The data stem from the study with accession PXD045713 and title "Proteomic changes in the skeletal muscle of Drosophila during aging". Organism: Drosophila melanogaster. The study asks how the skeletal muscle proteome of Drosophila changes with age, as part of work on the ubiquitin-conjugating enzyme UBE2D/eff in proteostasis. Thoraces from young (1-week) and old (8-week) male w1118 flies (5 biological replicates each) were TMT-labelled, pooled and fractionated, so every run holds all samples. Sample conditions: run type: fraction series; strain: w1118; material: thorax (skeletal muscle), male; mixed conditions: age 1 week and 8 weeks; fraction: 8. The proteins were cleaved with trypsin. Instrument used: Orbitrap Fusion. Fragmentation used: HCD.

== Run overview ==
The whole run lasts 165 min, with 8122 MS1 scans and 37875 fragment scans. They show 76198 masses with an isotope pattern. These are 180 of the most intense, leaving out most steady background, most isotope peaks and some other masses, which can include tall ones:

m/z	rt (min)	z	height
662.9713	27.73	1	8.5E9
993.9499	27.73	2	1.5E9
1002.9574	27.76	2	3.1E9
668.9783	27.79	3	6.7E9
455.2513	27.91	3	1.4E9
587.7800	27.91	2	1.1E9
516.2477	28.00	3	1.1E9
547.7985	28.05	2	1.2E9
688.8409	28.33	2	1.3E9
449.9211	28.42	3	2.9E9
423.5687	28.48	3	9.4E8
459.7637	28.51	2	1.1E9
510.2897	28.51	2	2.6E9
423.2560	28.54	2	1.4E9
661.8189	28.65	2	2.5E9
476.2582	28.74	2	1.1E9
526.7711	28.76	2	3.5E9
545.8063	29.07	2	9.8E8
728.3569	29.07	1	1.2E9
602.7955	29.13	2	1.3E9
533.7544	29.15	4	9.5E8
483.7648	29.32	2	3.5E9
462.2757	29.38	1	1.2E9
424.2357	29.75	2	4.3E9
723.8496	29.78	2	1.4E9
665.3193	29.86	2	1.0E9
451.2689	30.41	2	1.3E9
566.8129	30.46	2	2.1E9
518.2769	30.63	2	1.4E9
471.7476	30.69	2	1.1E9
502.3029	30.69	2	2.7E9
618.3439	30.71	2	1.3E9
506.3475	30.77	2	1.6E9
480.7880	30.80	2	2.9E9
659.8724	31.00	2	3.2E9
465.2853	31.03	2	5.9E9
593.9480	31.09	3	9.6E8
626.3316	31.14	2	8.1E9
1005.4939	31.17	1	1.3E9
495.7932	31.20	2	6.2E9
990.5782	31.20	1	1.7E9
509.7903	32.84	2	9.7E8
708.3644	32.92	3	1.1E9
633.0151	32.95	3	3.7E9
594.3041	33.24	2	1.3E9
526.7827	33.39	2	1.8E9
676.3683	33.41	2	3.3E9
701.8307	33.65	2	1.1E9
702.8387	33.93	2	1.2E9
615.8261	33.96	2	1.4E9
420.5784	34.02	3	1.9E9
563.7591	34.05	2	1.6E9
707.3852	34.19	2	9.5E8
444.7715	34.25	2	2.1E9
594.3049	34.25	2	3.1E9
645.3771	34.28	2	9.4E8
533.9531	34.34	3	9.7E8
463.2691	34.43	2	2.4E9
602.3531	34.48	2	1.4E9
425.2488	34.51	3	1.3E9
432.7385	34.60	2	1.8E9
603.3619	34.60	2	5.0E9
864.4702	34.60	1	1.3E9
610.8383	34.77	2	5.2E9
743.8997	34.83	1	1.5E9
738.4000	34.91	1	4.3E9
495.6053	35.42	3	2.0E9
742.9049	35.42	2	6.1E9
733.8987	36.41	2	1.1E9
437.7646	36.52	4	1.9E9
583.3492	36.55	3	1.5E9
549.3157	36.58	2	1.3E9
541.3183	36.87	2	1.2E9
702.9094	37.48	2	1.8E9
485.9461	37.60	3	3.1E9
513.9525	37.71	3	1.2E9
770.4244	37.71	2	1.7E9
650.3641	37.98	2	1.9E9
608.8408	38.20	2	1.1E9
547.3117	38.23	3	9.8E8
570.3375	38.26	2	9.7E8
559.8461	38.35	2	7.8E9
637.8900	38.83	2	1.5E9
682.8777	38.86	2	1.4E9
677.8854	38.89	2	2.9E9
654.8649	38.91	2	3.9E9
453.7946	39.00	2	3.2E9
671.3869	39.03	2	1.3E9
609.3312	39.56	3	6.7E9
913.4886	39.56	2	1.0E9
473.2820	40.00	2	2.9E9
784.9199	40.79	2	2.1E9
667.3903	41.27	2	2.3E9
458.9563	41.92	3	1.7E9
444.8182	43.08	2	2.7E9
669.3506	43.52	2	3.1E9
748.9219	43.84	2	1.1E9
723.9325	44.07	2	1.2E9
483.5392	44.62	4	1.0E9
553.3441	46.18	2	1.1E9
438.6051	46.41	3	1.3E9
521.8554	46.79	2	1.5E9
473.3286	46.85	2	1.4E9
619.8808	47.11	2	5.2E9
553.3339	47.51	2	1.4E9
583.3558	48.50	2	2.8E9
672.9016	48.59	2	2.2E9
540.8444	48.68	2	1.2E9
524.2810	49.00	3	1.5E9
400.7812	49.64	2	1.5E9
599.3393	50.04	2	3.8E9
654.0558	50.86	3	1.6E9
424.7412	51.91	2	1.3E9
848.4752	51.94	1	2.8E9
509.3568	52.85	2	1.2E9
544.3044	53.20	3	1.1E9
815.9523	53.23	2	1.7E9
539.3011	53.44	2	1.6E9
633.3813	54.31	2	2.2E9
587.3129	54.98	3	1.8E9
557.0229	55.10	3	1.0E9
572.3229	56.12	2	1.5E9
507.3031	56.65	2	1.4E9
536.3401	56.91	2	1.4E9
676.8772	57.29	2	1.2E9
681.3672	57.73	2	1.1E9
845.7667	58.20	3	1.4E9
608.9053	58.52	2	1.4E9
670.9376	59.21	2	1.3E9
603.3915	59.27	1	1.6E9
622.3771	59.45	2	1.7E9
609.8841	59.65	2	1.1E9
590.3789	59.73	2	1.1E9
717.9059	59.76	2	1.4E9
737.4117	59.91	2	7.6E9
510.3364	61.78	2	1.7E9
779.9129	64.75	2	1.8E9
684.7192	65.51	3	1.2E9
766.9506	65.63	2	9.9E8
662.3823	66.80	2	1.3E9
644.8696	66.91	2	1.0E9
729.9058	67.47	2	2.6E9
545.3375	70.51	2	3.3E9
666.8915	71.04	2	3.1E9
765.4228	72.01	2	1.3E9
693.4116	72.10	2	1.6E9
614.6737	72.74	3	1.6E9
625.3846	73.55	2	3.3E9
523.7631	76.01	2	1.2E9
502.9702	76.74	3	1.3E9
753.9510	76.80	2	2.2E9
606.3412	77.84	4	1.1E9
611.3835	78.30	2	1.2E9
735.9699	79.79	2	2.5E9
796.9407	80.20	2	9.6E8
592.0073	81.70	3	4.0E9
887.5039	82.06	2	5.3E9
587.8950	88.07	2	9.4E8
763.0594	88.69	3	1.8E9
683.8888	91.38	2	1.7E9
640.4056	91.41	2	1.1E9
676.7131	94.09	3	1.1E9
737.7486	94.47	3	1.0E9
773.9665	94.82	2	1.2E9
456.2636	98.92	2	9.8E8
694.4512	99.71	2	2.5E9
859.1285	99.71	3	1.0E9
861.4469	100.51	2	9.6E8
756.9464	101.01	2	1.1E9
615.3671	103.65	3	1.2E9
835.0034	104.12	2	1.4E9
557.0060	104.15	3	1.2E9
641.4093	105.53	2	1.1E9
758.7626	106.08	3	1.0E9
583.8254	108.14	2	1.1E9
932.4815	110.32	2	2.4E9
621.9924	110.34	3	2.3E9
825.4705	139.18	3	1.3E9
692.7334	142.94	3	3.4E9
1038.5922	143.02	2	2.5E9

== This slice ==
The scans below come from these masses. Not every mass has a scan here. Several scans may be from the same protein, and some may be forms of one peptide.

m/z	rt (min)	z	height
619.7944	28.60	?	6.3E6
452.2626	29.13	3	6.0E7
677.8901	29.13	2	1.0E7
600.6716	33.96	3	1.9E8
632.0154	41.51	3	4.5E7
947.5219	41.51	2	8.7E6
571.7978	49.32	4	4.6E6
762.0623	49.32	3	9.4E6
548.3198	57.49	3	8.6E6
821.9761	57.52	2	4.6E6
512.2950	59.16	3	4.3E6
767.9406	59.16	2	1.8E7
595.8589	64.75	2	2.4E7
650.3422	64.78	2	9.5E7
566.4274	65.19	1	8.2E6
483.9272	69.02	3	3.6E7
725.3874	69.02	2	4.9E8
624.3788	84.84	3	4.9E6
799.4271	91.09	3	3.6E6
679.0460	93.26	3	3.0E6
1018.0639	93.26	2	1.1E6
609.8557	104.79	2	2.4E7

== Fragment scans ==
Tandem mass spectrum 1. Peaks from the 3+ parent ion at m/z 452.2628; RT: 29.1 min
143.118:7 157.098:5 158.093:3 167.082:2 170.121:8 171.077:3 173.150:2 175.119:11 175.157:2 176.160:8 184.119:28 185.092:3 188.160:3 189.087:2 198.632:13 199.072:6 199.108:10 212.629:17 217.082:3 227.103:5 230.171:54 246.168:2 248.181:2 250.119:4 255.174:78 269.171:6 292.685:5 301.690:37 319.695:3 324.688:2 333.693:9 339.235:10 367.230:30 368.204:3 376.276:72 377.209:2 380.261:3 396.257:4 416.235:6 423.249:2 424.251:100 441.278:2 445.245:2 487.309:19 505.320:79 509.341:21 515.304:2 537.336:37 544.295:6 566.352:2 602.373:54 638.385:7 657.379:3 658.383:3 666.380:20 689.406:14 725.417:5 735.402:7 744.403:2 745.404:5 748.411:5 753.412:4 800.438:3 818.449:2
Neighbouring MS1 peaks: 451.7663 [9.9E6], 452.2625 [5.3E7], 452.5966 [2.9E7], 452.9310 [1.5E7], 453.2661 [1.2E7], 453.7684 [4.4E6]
Plausible peptides:
- (tmt)-HGIESPEK(tmt) - 99%
Source protein: Uricase (Uro, P16163)
Fragment annotation: 424.251 -> b2, 505.320 -> y2, 376.276 -> y1, 602.373 -> y3, 230.171 -> whole tag, 537.336 -> b3, 301.690 -> y3 2+, 367.230 -> b1, 184.119 -> b1 2+, 509.341 -> a3, 666.380 -> b4, 487.309 -> y2-H2O, 212.629 -> b2 2+, 689.406 -> y4, 339.235 -> a1, 199.108 -> PE-CO internal, 333.693 -> b4 2+, 638.385 -> a4, 735.402 -> b5-H2O, 199.072 -> ES-H2O internal, 269.171 -> b3 2+, 157.098 -> SP-CO internal, 227.103 -> PE internal, 725.417 -> a5, 292.685 -> y3-H2O 2+, 396.257 -> a2, 753.412 -> b5, 368.204 -> b5-H2O 2+, 185.092 -> SP internal, 217.082 -> ES internal, 800.438 -> y5-H2O, 377.209 -> b5 2+, 818.449 -> y5, 167.082 -> SP-H2O internal, 324.688 -> b4-H2O 2+, 189.087 -> ES-CO internal

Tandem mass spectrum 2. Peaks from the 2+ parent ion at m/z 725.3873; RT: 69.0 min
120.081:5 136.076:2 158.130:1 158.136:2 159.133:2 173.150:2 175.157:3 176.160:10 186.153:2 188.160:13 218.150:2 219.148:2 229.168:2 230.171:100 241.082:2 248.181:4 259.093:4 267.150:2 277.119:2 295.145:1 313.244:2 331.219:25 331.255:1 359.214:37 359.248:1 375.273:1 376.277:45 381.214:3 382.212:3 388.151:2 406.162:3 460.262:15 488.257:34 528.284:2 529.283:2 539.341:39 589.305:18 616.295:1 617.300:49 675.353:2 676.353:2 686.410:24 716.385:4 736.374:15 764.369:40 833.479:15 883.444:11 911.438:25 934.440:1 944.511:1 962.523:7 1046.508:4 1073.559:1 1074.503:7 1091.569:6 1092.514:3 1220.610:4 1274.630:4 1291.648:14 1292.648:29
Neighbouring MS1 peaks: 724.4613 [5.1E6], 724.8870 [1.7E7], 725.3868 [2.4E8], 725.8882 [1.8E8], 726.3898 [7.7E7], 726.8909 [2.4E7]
Plausible peptides:
- (tmt)-EEEFFYK(tmt) - 99%
Source protein: ATP synthase F1 subunit epsilon (Dmel\CG34423, E1JGT3)
Fragment annotation: 230.171 -> whole tag, 617.300 -> b3, 376.277 -> y1, 764.369 -> b4, 539.341 -> y2, 359.214 -> b1, 488.257 -> b2, 331.219 -> a1, 911.438 -> b5, 686.410 -> y3, 589.305 -> a3, 460.262 -> a2, 736.374 -> a4, 833.479 -> y4, 883.444 -> a5, 962.523 -> y5, 1074.503 -> b6, 1091.569 -> y6, 120.081 -> immonium F, 716.385 -> precursor-H2O 2+, 259.093 -> EE internal, 1046.508 -> a6, 406.162 -> EEF internal, 136.076 -> immonium Y, 277.119 -> EF internal, 388.151 -> EEF-H2O internal, 267.150 -> FF-CO internal, 241.082 -> EE-H2O internal, 944.511 -> y5-H2O, 295.145 -> FF internal, 1073.559 -> y6-H2O, 359.248 -> y1-NH3

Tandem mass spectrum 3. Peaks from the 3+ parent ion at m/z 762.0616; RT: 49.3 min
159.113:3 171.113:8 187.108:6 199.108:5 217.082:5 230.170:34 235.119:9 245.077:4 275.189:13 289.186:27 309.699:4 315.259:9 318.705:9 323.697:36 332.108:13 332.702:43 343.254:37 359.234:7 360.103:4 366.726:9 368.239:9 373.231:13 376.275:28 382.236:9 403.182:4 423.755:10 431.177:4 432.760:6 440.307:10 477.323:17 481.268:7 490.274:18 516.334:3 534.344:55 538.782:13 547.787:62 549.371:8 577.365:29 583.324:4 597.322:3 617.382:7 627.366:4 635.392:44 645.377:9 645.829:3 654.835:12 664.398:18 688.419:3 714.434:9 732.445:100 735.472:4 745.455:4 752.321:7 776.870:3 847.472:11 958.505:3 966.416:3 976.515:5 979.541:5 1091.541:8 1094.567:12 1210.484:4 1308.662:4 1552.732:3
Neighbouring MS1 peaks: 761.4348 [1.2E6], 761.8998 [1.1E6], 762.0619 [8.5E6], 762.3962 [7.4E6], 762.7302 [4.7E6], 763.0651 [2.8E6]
Plausible peptides:
- (tmt)-LPHSVTDDVDEDPTGTK(tmt) - 99%
Source protein: Splicing factor 3B subunit 3 (Sf3b3, Q9W0M7)
Fragment annotation: 732.445 -> y5, 547.787 -> b8 2+, 534.344 -> y3, 635.392 -> y4, 332.702 -> b4 2+, 343.254 -> b1, 323.697 -> b4-H2O 2+, 230.170 -> whole tag, 577.365 -> b3, 376.275 -> y1, 289.186 -> b3 2+, 490.274 -> b7 2+, 664.398 -> b4, 477.323 -> y2, 332.108 -> TDD internal, 373.231 -> b5-H2O 2+, 538.782 -> b8-H2O 2+, 654.835 -> b10 2+, 1094.567 -> b8, 847.472 -> y6, 423.755 -> b6-H2O 2+, 440.307 -> b2, 235.119 -> PH internal, 714.434 -> y5-H2O, 366.726 -> y5 2+, 382.236 -> b5 2+, 315.259 -> a1, 549.371 -> a3, 1091.541 -> y8, 171.113 -> PT-CO internal, 481.268 -> b7-H2O 2+, 617.382 -> y4-H2O, 187.108 -> SV internal, 432.760 -> b6 2+, 217.082 -> TD internal, 979.541 -> b7, 976.515 -> y7, 199.108 -> PT internal, 245.077 -> DE internal, 431.177 -> VTDD internal, 745.455 -> b5-H2O, 1308.662 -> b10, 360.103 -> DED internal, 403.182 -> SVTD internal, 645.829 -> b10-H2O 2+, 516.334 -> y3-H2O, 958.505 -> y7-H2O, 776.870 -> b12 2+, 159.113 -> SV-CO internal, 597.322 -> b9 2+, 1552.732 -> b12

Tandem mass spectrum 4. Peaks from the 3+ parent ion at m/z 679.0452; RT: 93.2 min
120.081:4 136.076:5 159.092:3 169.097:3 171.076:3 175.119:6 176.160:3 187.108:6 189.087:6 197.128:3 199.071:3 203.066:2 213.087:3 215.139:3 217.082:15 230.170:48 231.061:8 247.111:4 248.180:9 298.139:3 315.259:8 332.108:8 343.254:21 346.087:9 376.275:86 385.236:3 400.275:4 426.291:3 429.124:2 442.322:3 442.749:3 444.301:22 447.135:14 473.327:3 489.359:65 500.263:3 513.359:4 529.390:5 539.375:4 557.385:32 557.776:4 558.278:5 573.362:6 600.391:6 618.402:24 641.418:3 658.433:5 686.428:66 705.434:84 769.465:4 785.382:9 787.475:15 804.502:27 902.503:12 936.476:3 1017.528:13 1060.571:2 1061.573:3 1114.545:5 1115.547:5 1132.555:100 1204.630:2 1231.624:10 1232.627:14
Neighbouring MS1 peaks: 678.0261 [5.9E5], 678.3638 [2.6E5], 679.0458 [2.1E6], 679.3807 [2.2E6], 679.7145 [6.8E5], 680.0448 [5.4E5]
Plausible peptides:
- (tmt)-ITLETDDDVVSEIK(tmt) - 99%
Source protein: Splicing factor 3B subunit 3 (Sf3b3, Q9W0M7)
Fragment annotation: 1132.555 -> b8, 376.275 -> y1, 705.434 -> y4, 686.428 -> b4, 489.359 -> y2, 230.170 -> whole tag, 557.385 -> b3, 804.502 -> y5, 618.402 -> y3, 444.301 -> b2, 343.254 -> b1, 217.082 -> TD internal, 787.475 -> b5, 1232.627 -> b9 iso1, 447.135 -> TDDD internal, 1017.528 -> b7, 902.503 -> b6, 1231.624 -> b9, 346.087 -> DDD internal, 315.259 -> a1, 332.108 -> TDD internal, 231.061 -> DD internal, 189.087 -> TD-CO internal, 187.108 -> VS internal, 600.391 -> y3-H2O, 658.433 -> a4, 1115.547 -> b8-H2O iso1, 529.390 -> a3, 1114.545 -> b8-H2O, 769.465 -> b5-H2O, 539.375 -> b3-H2O, 215.139 -> TL internal, 197.128 -> TL-H2O internal, 199.071 -> TD-H2O internal, 169.097 -> VS-H2O internal, 426.291 -> b2-H2O, 203.066 -> DD-CO internal

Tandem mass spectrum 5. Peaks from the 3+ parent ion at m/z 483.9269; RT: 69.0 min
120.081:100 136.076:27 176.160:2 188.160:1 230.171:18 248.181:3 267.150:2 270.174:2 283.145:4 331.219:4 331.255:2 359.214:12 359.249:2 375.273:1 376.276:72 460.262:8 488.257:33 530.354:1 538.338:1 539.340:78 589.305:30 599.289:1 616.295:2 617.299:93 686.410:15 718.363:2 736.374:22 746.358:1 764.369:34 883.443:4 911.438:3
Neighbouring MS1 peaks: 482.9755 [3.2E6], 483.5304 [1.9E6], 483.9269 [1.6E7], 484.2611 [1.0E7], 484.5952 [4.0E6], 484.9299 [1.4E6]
The same neutral mass as scan 2, at another charge and at about the same time. The peaks in common include that scan's b1, b2, b3, b4, b5, y1, y2 and y3.
Plausible peptides:
- (tmt)-EEEFFYK(tmt) - 99%
Source protein: ATP synthase F1 subunit epsilon (Dmel\CG34423, E1JGT3)
Fragment annotation: 120.081 -> immonium F, 617.299 -> b3, 539.340 -> y2, 376.276 -> y1, 764.369 -> b4, 488.257 -> b2, 589.305 -> a3, 136.076 -> immonium Y, 736.374 -> a4, 230.171 -> whole tag, 686.410 -> y3, 359.214 -> b1, 460.262 -> a2, 331.219 -> a1, 883.443 -> a5, 911.438 -> b5, 270.174 -> y2 2+, 359.249 -> y1-NH3, 746.358 -> b4-H2O, 599.289 -> b3-H2O

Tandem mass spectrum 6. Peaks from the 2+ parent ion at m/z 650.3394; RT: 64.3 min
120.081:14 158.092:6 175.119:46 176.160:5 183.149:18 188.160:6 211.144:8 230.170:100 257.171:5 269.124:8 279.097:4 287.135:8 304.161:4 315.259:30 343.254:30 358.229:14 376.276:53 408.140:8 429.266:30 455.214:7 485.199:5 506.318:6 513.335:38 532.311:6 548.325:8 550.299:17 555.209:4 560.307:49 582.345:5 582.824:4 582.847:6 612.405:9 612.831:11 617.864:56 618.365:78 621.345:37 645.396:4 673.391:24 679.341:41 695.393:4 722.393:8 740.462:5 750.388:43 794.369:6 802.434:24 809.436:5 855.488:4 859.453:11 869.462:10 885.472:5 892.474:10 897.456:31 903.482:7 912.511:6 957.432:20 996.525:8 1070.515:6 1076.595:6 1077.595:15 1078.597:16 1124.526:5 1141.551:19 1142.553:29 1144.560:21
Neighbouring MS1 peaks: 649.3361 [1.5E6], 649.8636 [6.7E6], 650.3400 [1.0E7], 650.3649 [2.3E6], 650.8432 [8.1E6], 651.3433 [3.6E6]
Plausible peptides:
- (tmt)-IYDEFVER - 90%
Source protein: aldehyde dehydrogenase (NAD(+)) (Q4QPQ0)
Fragment annotation: 230.170 -> whole tag, 175.119 -> y1, 750.388 -> b4, 679.341 -> y5, 621.345 -> b3, 897.456 -> b5, 343.254 -> b1, 315.259 -> a1, 957.432 -> y7, 550.299 -> y4, 120.081 -> immonium F, 869.462 -> a5, 996.525 -> b6, 408.140 -> YDE internal, 722.393 -> a4, 287.135 -> y2-NH3, 506.318 -> b2, 794.369 -> y6, 158.092 -> y1-NH3, 304.161 -> y2, 555.209 -> YDEF internal

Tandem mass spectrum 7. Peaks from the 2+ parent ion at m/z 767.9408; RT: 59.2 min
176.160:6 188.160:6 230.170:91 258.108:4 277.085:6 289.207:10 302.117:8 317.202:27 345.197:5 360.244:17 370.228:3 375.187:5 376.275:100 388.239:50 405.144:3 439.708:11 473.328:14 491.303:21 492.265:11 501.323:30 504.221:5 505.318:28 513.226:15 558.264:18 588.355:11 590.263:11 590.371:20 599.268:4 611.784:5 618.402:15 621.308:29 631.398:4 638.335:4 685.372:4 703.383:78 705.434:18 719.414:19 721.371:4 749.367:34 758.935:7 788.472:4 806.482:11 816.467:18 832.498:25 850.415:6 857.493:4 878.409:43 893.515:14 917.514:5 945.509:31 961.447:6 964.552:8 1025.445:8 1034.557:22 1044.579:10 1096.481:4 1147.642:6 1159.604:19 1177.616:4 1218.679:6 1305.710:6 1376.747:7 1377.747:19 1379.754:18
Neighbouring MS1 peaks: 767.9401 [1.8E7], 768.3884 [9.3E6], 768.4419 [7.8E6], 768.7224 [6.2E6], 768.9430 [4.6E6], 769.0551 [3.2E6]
Plausible peptides:
- (tmt)-SAISDIEVDK(tmt) - 99%
Source protein: Valine--tRNA ligase (ValRS, A0A0B4KF06)
Fragment annotation: 376.275 -> y1, 230.170 -> whole tag, 703.383 -> b5, 388.239 -> b2, 945.509 -> b7, 501.323 -> b3, 317.202 -> b1, 832.498 -> y5, 1034.557 -> y7, 491.303 -> y2, 590.371 -> y3, 1159.604 -> b9, 719.414 -> y4, 816.467 -> b6, 360.244 -> a2, 473.328 -> a3, 588.355 -> b4, 1044.579 -> b8, 289.207 -> a1, 758.935 -> precursor-H2O 2+, 1147.642 -> y8, 1218.679 -> y9, 917.514 -> a7, 685.372 -> b5-H2O, 788.472 -> a6, 370.228 -> b2-H2O

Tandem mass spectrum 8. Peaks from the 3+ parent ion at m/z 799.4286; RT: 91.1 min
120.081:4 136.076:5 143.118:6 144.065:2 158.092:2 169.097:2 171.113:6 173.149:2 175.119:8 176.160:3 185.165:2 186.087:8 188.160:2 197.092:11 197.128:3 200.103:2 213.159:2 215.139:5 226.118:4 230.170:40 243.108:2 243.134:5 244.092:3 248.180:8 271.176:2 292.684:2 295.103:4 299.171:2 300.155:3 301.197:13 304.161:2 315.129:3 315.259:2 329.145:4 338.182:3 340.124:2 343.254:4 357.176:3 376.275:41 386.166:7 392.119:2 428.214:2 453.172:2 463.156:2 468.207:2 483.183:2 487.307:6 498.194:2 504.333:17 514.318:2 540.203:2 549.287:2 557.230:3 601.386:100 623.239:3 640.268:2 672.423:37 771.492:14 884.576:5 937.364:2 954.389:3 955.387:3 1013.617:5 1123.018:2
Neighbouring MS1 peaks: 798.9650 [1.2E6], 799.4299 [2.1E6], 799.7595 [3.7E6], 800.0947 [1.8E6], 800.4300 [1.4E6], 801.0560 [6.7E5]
Plausible peptides:
- (ac)-TANGNGTAQDLGAGIEIVAPQK(tmt) - 99%
Source protein: GH11113p (Galk, Q95U34)
Fragment annotation: 601.386 -> y3, 376.275 -> y1, 230.170 -> whole tag, 672.423 -> y4, 504.333 -> y2, 771.492 -> y5, 301.197 -> y3 2+, 197.092 -> b2-H2O, 186.087 -> AN internal, 386.166 -> b4, 487.307 -> y2-NH3, 143.118 -> LG-CO internal, 171.113 -> LG internal, 243.134 -> IE internal, 884.576 -> y6, 215.139 -> IE-CO internal, 1013.617 -> y7, 329.145 -> b3, 226.118 -> PQ internal, 300.155 -> GIE internal, 244.092 -> QD internal, 315.129 -> AQD internal, 955.387 -> b10-H2O iso1, 954.389 -> b10-H2O, 557.230 -> b6, 357.176 -> QDL internal, 185.165 -> IV-CO internal, 158.092 -> AN-CO internal, 243.108 -> ANG internal, 292.684 -> y3-NH3 2+, 640.268 -> b7-H2O, 169.097 -> AP internal, 428.214 -> AQDL internal, 213.159 -> IV internal, 483.183 -> b5-NH3, 540.203 -> b6-NH3, 144.065 -> b1, 299.171 -> LGAG internal, 200.103 -> AQ internal

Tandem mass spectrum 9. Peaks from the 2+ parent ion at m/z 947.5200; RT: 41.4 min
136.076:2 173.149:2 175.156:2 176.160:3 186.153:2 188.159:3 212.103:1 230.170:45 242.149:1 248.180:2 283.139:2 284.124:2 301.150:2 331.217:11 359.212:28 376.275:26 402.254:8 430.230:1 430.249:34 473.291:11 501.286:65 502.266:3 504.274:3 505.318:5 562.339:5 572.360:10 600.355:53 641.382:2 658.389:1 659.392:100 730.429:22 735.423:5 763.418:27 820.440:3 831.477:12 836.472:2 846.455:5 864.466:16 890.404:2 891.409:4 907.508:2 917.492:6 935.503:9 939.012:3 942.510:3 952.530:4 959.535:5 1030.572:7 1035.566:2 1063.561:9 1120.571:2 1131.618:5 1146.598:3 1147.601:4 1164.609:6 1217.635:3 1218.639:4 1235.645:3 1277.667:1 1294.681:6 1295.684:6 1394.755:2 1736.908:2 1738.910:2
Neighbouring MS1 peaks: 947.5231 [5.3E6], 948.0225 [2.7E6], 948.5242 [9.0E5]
Plausible peptides:
- (tmt)-EAAVYTAQTAPGEK(tmt) - 99%
Source protein: Valine--tRNA ligase (ValRS, A0A0B4KF06)
Fragment annotation: 659.392 -> y4, 501.286 -> b3, 600.355 -> b4, 230.170 -> whole tag, 430.249 -> b2, 359.212 -> b1, 763.418 -> b5, 376.275 -> y1, 730.429 -> y5, 864.466 -> b6, 831.477 -> y6, 331.217 -> a1, 473.291 -> a3, 572.360 -> a4, 1063.561 -> b8, 935.503 -> b7, 402.254 -> a2, 1030.572 -> y8, 917.492 -> b7-H2O, 1295.684 -> y10 iso1, 1164.609 -> b9, 1294.681 -> y10, 1131.618 -> y9, 505.318 -> y2, 562.339 -> y3, 959.535 -> y7, 846.455 -> b6-H2O, 735.423 -> a5, 1147.601 -> b9-H2O iso1, 1218.639 -> b10-H2O iso1, 1146.598 -> b9-H2O, 1217.635 -> b10-H2O, 1235.645 -> b10, 942.510 -> y7-NH3, 939.012 -> precursor-NH3 2+, 836.472 -> a6, 301.150 -> TAQ internal, 1035.566 -> a8, 641.382 -> y4-H2O, 283.139 -> TAQ-H2O internal, 284.124 -> PGE internal, 907.508 -> a7, 136.076 -> immonium Y, 1277.667 -> y10-NH3, 242.149 -> AAV internal

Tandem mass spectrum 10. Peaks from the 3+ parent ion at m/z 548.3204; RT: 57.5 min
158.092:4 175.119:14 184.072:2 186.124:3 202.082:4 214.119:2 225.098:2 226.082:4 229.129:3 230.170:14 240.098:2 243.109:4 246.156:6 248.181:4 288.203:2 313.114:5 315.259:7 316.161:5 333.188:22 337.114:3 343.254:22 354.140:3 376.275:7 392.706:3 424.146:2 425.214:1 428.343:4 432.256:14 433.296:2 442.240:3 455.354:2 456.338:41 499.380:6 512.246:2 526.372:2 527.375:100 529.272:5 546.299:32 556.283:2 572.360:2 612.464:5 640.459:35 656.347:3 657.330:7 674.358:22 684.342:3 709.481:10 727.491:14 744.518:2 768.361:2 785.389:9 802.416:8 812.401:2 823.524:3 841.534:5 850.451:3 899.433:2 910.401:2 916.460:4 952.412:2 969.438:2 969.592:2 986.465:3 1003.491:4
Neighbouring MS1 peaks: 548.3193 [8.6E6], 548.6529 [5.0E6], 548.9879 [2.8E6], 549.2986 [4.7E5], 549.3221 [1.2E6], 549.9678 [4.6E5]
Plausible peptides:
- (tmt)-LIAISNQQNVSAR - 99%
Source protein: GH11113p (Galk, Q95U34)
Fragment annotation: 527.375 -> b3, 456.338 -> b2, 640.459 -> b4, 546.299 -> y5, 343.254 -> b1, 674.358 -> y6, 333.188 -> y3, 432.256 -> y4, 175.119 -> y1, 230.170 -> whole tag, 727.491 -> b5, 709.481 -> b5-H2O, 785.389 -> y7-NH3, 802.416 -> y7, 657.330 -> y6-NH3, 315.259 -> a1, 246.156 -> y2, 499.380 -> a3, 841.534 -> b6, 316.161 -> y3-NH3, 529.272 -> y5-NH3, 612.464 -> a4, 158.092 -> y1-NH3, 202.082 -> SN internal, 1003.491 -> y9, 428.343 -> a2, 916.460 -> y8, 243.109 -> NQ internal, 986.465 -> y9-NH3, 186.124 -> NV-CO internal, 229.129 -> y2-NH3, 656.347 -> y6-H2O, 823.524 -> b6-H2O, 392.706 -> y7-H2O 2+, 214.119 -> NV internal, 969.592 -> b7, 899.433 -> y8-NH3, 184.072 -> SN-H2O internal

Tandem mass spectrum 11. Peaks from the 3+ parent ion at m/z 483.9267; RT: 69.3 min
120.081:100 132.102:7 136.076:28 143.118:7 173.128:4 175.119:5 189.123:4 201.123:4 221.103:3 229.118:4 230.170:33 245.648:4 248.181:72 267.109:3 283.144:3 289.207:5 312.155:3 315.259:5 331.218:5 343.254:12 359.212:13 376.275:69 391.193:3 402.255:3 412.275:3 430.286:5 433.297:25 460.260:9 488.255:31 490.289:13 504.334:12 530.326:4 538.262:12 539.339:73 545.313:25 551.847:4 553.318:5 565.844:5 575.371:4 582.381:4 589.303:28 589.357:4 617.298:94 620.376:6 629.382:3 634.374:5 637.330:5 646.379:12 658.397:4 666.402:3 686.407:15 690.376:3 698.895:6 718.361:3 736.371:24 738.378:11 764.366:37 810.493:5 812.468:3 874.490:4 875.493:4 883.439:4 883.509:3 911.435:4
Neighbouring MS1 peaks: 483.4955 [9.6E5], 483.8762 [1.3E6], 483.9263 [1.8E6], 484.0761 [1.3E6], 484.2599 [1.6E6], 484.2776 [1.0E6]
The same precursor as scan 5 and at about the same time. The peaks in common include scan 5's b1, b2, b3, b4, b5, y1, y2 and y3.
Plausible peptides:
- (tmt)-EEEFFYK(tmt) - 98%
Source protein: ATP synthase F1 subunit epsilon (Dmel\CG34423, E1JGT3)
Fragment annotation: 120.081 -> immonium F, 617.298 -> b3, 539.339 -> y2, 376.275 -> y1, 764.366 -> b4, 230.170 -> whole tag, 488.255 -> b2, 589.303 -> a3, 136.076 -> immonium Y, 736.371 -> a4, 686.407 -> y3, 359.212 -> b1, 460.260 -> a2, 331.218 -> a1, 883.439 -> a5, 911.435 -> b5

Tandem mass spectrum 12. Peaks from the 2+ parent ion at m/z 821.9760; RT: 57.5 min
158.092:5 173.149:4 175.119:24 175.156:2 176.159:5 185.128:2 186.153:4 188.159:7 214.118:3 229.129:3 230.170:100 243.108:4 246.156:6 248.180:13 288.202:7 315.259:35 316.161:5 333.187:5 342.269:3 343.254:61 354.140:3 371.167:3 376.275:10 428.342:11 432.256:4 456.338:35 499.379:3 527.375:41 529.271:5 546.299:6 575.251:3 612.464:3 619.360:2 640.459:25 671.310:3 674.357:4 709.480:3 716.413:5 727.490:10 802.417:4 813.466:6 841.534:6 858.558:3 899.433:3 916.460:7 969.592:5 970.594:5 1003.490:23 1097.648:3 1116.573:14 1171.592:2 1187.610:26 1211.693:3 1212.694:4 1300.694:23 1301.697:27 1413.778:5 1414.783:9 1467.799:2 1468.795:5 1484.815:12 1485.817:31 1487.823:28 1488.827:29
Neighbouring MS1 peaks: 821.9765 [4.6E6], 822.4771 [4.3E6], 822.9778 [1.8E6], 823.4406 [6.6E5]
Same neutral mass as scan 10, in a different charge state and at about the same time. Recurring here: that scan's y2, y3, y4, y5, y6, y7, y8 and y9.
Plausible peptides:
- (tmt)-LIAISNQQNVSAR - 99%
Source protein: GH11113p (Galk, Q95U34)
Fragment annotation: 230.170 -> whole tag, 343.254 -> b1, 527.375 -> b3, 456.338 -> b2, 315.259 -> a1, 1301.697 -> y12 iso1, 1187.610 -> y11, 640.459 -> b4, 175.119 -> y1, 1003.490 -> y9, 1300.694 -> y12, 1116.573 -> y10, 428.342 -> a2, 727.490 -> b5, 916.460 -> y8, 841.534 -> b6, 246.156 -> y2, 546.299 -> y5, 813.466 -> precursor-NH3 2+, 158.092 -> y1-NH3, 333.187 -> y3, 529.271 -> y5-NH3, 970.594 -> b7 iso1, 969.592 -> b7, 316.161 -> y3-NH3, 674.357 -> y6, 243.108 -> NQ internal, 802.417 -> y7, 1212.694 -> b9 iso1, 432.256 -> y4, 899.433 -> y8-NH3, 499.379 -> a3, 612.464 -> a4, 709.480 -> b5-H2O, 1211.693 -> b9, 1097.648 -> b8, 371.167 -> NQQ internal, 229.129 -> y2-NH3, 214.118 -> NV internal, 185.128 -> IA internal

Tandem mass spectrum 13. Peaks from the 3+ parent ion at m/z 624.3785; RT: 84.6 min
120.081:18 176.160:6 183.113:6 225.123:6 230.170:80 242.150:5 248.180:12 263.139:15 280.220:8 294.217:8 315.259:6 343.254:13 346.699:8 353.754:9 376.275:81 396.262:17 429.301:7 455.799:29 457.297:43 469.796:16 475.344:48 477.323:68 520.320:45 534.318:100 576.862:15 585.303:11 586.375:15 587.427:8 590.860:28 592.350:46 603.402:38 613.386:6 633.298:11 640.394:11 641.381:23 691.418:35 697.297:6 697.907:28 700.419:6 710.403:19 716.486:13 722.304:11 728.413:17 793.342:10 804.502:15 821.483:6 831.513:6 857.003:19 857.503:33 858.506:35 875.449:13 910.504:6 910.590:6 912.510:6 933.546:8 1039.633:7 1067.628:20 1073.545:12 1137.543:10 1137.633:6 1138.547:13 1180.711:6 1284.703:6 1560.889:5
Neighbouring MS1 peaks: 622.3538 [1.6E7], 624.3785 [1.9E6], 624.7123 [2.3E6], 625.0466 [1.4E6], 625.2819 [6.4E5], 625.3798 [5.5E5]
Plausible peptides:
- (tmt)-K(tmt)FGFEIVDTK(tmt) - 99%
Source protein: Probable N-acetyltransferase san (san, Q9NHD5)
Fragment annotation: 534.318 -> b5 2+, 376.275 -> y1, 230.170 -> whole tag, 477.323 -> y2, 592.350 -> y3, 691.418 -> y4, 697.907 -> b8 2+, 590.860 -> b6 2+, 1067.628 -> b5, 120.081 -> immonium F, 396.262 -> b3 2+, 469.796 -> b4 2+, 804.502 -> y5, 716.486 -> b2-H2O, 640.394 -> b7 2+, 294.217 -> b1 2+, 587.427 -> b1, 933.546 -> y6, 1039.633 -> a5, 1180.711 -> b6, 1284.703 -> y9, 1137.633 -> y8

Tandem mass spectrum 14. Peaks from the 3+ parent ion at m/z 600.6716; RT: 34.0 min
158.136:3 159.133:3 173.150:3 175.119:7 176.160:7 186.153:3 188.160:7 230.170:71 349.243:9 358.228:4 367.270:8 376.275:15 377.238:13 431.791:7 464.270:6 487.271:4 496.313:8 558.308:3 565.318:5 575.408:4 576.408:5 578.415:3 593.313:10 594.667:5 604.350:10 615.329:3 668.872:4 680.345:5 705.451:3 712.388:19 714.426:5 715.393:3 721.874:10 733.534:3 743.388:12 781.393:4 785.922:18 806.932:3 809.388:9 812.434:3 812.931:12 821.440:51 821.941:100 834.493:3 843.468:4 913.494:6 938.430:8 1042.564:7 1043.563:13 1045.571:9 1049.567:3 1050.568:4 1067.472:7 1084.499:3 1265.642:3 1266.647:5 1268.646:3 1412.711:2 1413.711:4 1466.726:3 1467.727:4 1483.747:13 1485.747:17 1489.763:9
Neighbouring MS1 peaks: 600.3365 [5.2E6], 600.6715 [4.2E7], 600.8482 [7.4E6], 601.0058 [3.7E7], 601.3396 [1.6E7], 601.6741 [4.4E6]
Plausible peptides:
- (tmt)-FSESEEEK(tmt)K(tmt) - 99%
Source protein: GM09977p (anon-WO0172774.138, Q9VSC5)
Fragment annotation: 230.170 -> whole tag, 712.388 -> y8 2+, 376.275 -> y1, 377.238 -> b1, 593.313 -> b3, 604.350 -> y6 2+, 809.388 -> b5, 349.243 -> a1, 938.430 -> b6, 496.313 -> y4 2+, 367.270 -> y2 2+, 431.791 -> y3 2+, 1067.472 -> b7, 464.270 -> b2, 680.345 -> b4, 594.667 -> precursor-H2O 3+, 565.318 -> a3, 668.872 -> y7 2+, 781.393 -> a5, 733.534 -> y2

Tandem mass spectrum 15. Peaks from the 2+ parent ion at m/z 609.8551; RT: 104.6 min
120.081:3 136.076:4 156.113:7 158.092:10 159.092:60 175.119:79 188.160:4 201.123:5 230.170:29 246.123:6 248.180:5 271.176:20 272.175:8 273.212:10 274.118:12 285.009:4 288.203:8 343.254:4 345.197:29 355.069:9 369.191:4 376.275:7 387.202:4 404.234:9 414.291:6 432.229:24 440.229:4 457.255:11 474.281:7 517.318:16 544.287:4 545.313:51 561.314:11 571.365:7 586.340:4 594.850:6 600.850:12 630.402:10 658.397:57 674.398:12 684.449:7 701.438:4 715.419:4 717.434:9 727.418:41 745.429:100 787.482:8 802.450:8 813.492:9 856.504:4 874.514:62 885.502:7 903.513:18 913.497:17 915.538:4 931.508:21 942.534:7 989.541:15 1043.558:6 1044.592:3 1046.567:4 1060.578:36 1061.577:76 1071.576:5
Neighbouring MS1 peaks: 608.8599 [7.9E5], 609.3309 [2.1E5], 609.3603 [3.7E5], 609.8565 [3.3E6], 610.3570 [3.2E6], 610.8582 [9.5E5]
Plausible peptides:
- (tmt)-DSLLSWIR - 99%
Source protein: Evolutionarily conserved signaling intermediate in Toll pathway, mitochondrial (ECSIT, Q9U6M0)
Fragment annotation: 745.429 -> b5, 175.119 -> y1, 874.514 -> y7, 159.092 -> immonium W, 658.397 -> b4, 545.313 -> b3, 727.418 -> b5-H2O, 345.197 -> b1, 230.170 -> whole tag, 432.229 -> b2, 931.508 -> b6, 271.176 -> y2-NH3, 903.513 -> a6, 913.497 -> b6-H2O, 517.318 -> a3, 274.118 -> SW internal, 674.398 -> y5, 600.850 -> precursor-H2O 2+, 561.314 -> y4, 457.255 -> y3-NH3, 158.092 -> y1-NH3, 630.402 -> a4, 717.434 -> a5, 404.234 -> a2, 787.482 -> y6, 288.203 -> y2, 474.281 -> y3, 246.123 -> SW-CO internal, 201.123 -> SL internal, 544.287 -> y4-NH3, 856.504 -> y7-H2O, 387.202 -> LSW internal, 369.191 -> LSW-H2O internal, 1044.592 -> b7

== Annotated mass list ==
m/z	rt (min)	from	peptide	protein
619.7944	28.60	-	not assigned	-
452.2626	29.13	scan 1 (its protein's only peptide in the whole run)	(tmt)-HGIESPEK(tmt)	Uro (rests on one peptide)
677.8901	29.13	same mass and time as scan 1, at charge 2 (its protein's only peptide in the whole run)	(tmt)-HGIESPEK(tmt)	Uro (rests on one peptide)
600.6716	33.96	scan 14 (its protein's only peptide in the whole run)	(tmt)-FSESEEEK(tmt)K(tmt)	GM09977p (Q9VSC5) (rests on one peptide)
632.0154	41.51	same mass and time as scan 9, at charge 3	(tmt)-EAAVYTAQTAPGEK(tmt)	ValRS
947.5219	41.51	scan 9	(tmt)-EAAVYTAQTAPGEK(tmt)	ValRS
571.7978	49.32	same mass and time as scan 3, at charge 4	(tmt)-LPHSVTDDVDEDPTGTK(tmt)	Sf3b3
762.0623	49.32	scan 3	(tmt)-LPHSVTDDVDEDPTGTK(tmt)	Sf3b3
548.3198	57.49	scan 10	(tmt)-LIAISNQQNVSAR	Galk
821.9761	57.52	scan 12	(tmt)-LIAISNQQNVSAR	Galk
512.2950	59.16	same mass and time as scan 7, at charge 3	(tmt)-SAISDIEVDK(tmt)	ValRS
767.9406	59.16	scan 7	(tmt)-SAISDIEVDK(tmt)	ValRS
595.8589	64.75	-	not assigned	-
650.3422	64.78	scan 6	(tmt)-IYDEFVER	aldehyde dehydrogenase (NAD(+)) (Q4QPQ0)
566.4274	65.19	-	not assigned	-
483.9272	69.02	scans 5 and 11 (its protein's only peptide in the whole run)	(tmt)-EEEFFYK(tmt)	ATP synthase F1 subunit epsilon (E1JGT3) (rests on one peptide)
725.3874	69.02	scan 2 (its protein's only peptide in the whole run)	(tmt)-EEEFFYK(tmt)	ATP synthase F1 subunit epsilon (E1JGT3) (rests on one peptide)
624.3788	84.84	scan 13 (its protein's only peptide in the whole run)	(tmt)-K(tmt)FGFEIVDTK(tmt)	san (rests on one peptide)
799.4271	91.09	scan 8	(ac)-TANGNGTAQDLGAGIEIVAPQK(tmt)	Galk
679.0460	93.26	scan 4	(tmt)-ITLETDDDVVSEIK(tmt)	Sf3b3
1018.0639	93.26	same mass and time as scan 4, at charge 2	(tmt)-ITLETDDDVVSEIK(tmt)	Sf3b3
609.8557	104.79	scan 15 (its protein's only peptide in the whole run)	(tmt)-DSLLSWIR	ECSIT (rests on one peptide)

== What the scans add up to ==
- Scans 3 and 4: 2 peptides of Splicing factor 3B subunit 3 (Sf3b3, Q9W0M7). These scans cover residues 313-326 and 1068-1084 of its 1227 residues.
- Scans 7 and 9: 2 peptides of Valine--tRNA ligase (ValRS, A0A0B4KF06). These scans cover residues 70-83 and 277-286 of its 1055 residues.
- Scans 8, 10 and 12: 2 peptides of GH11113p (Galk, Q95U34). These scans cover residues 2-23 and 412-424 of its 490 residues.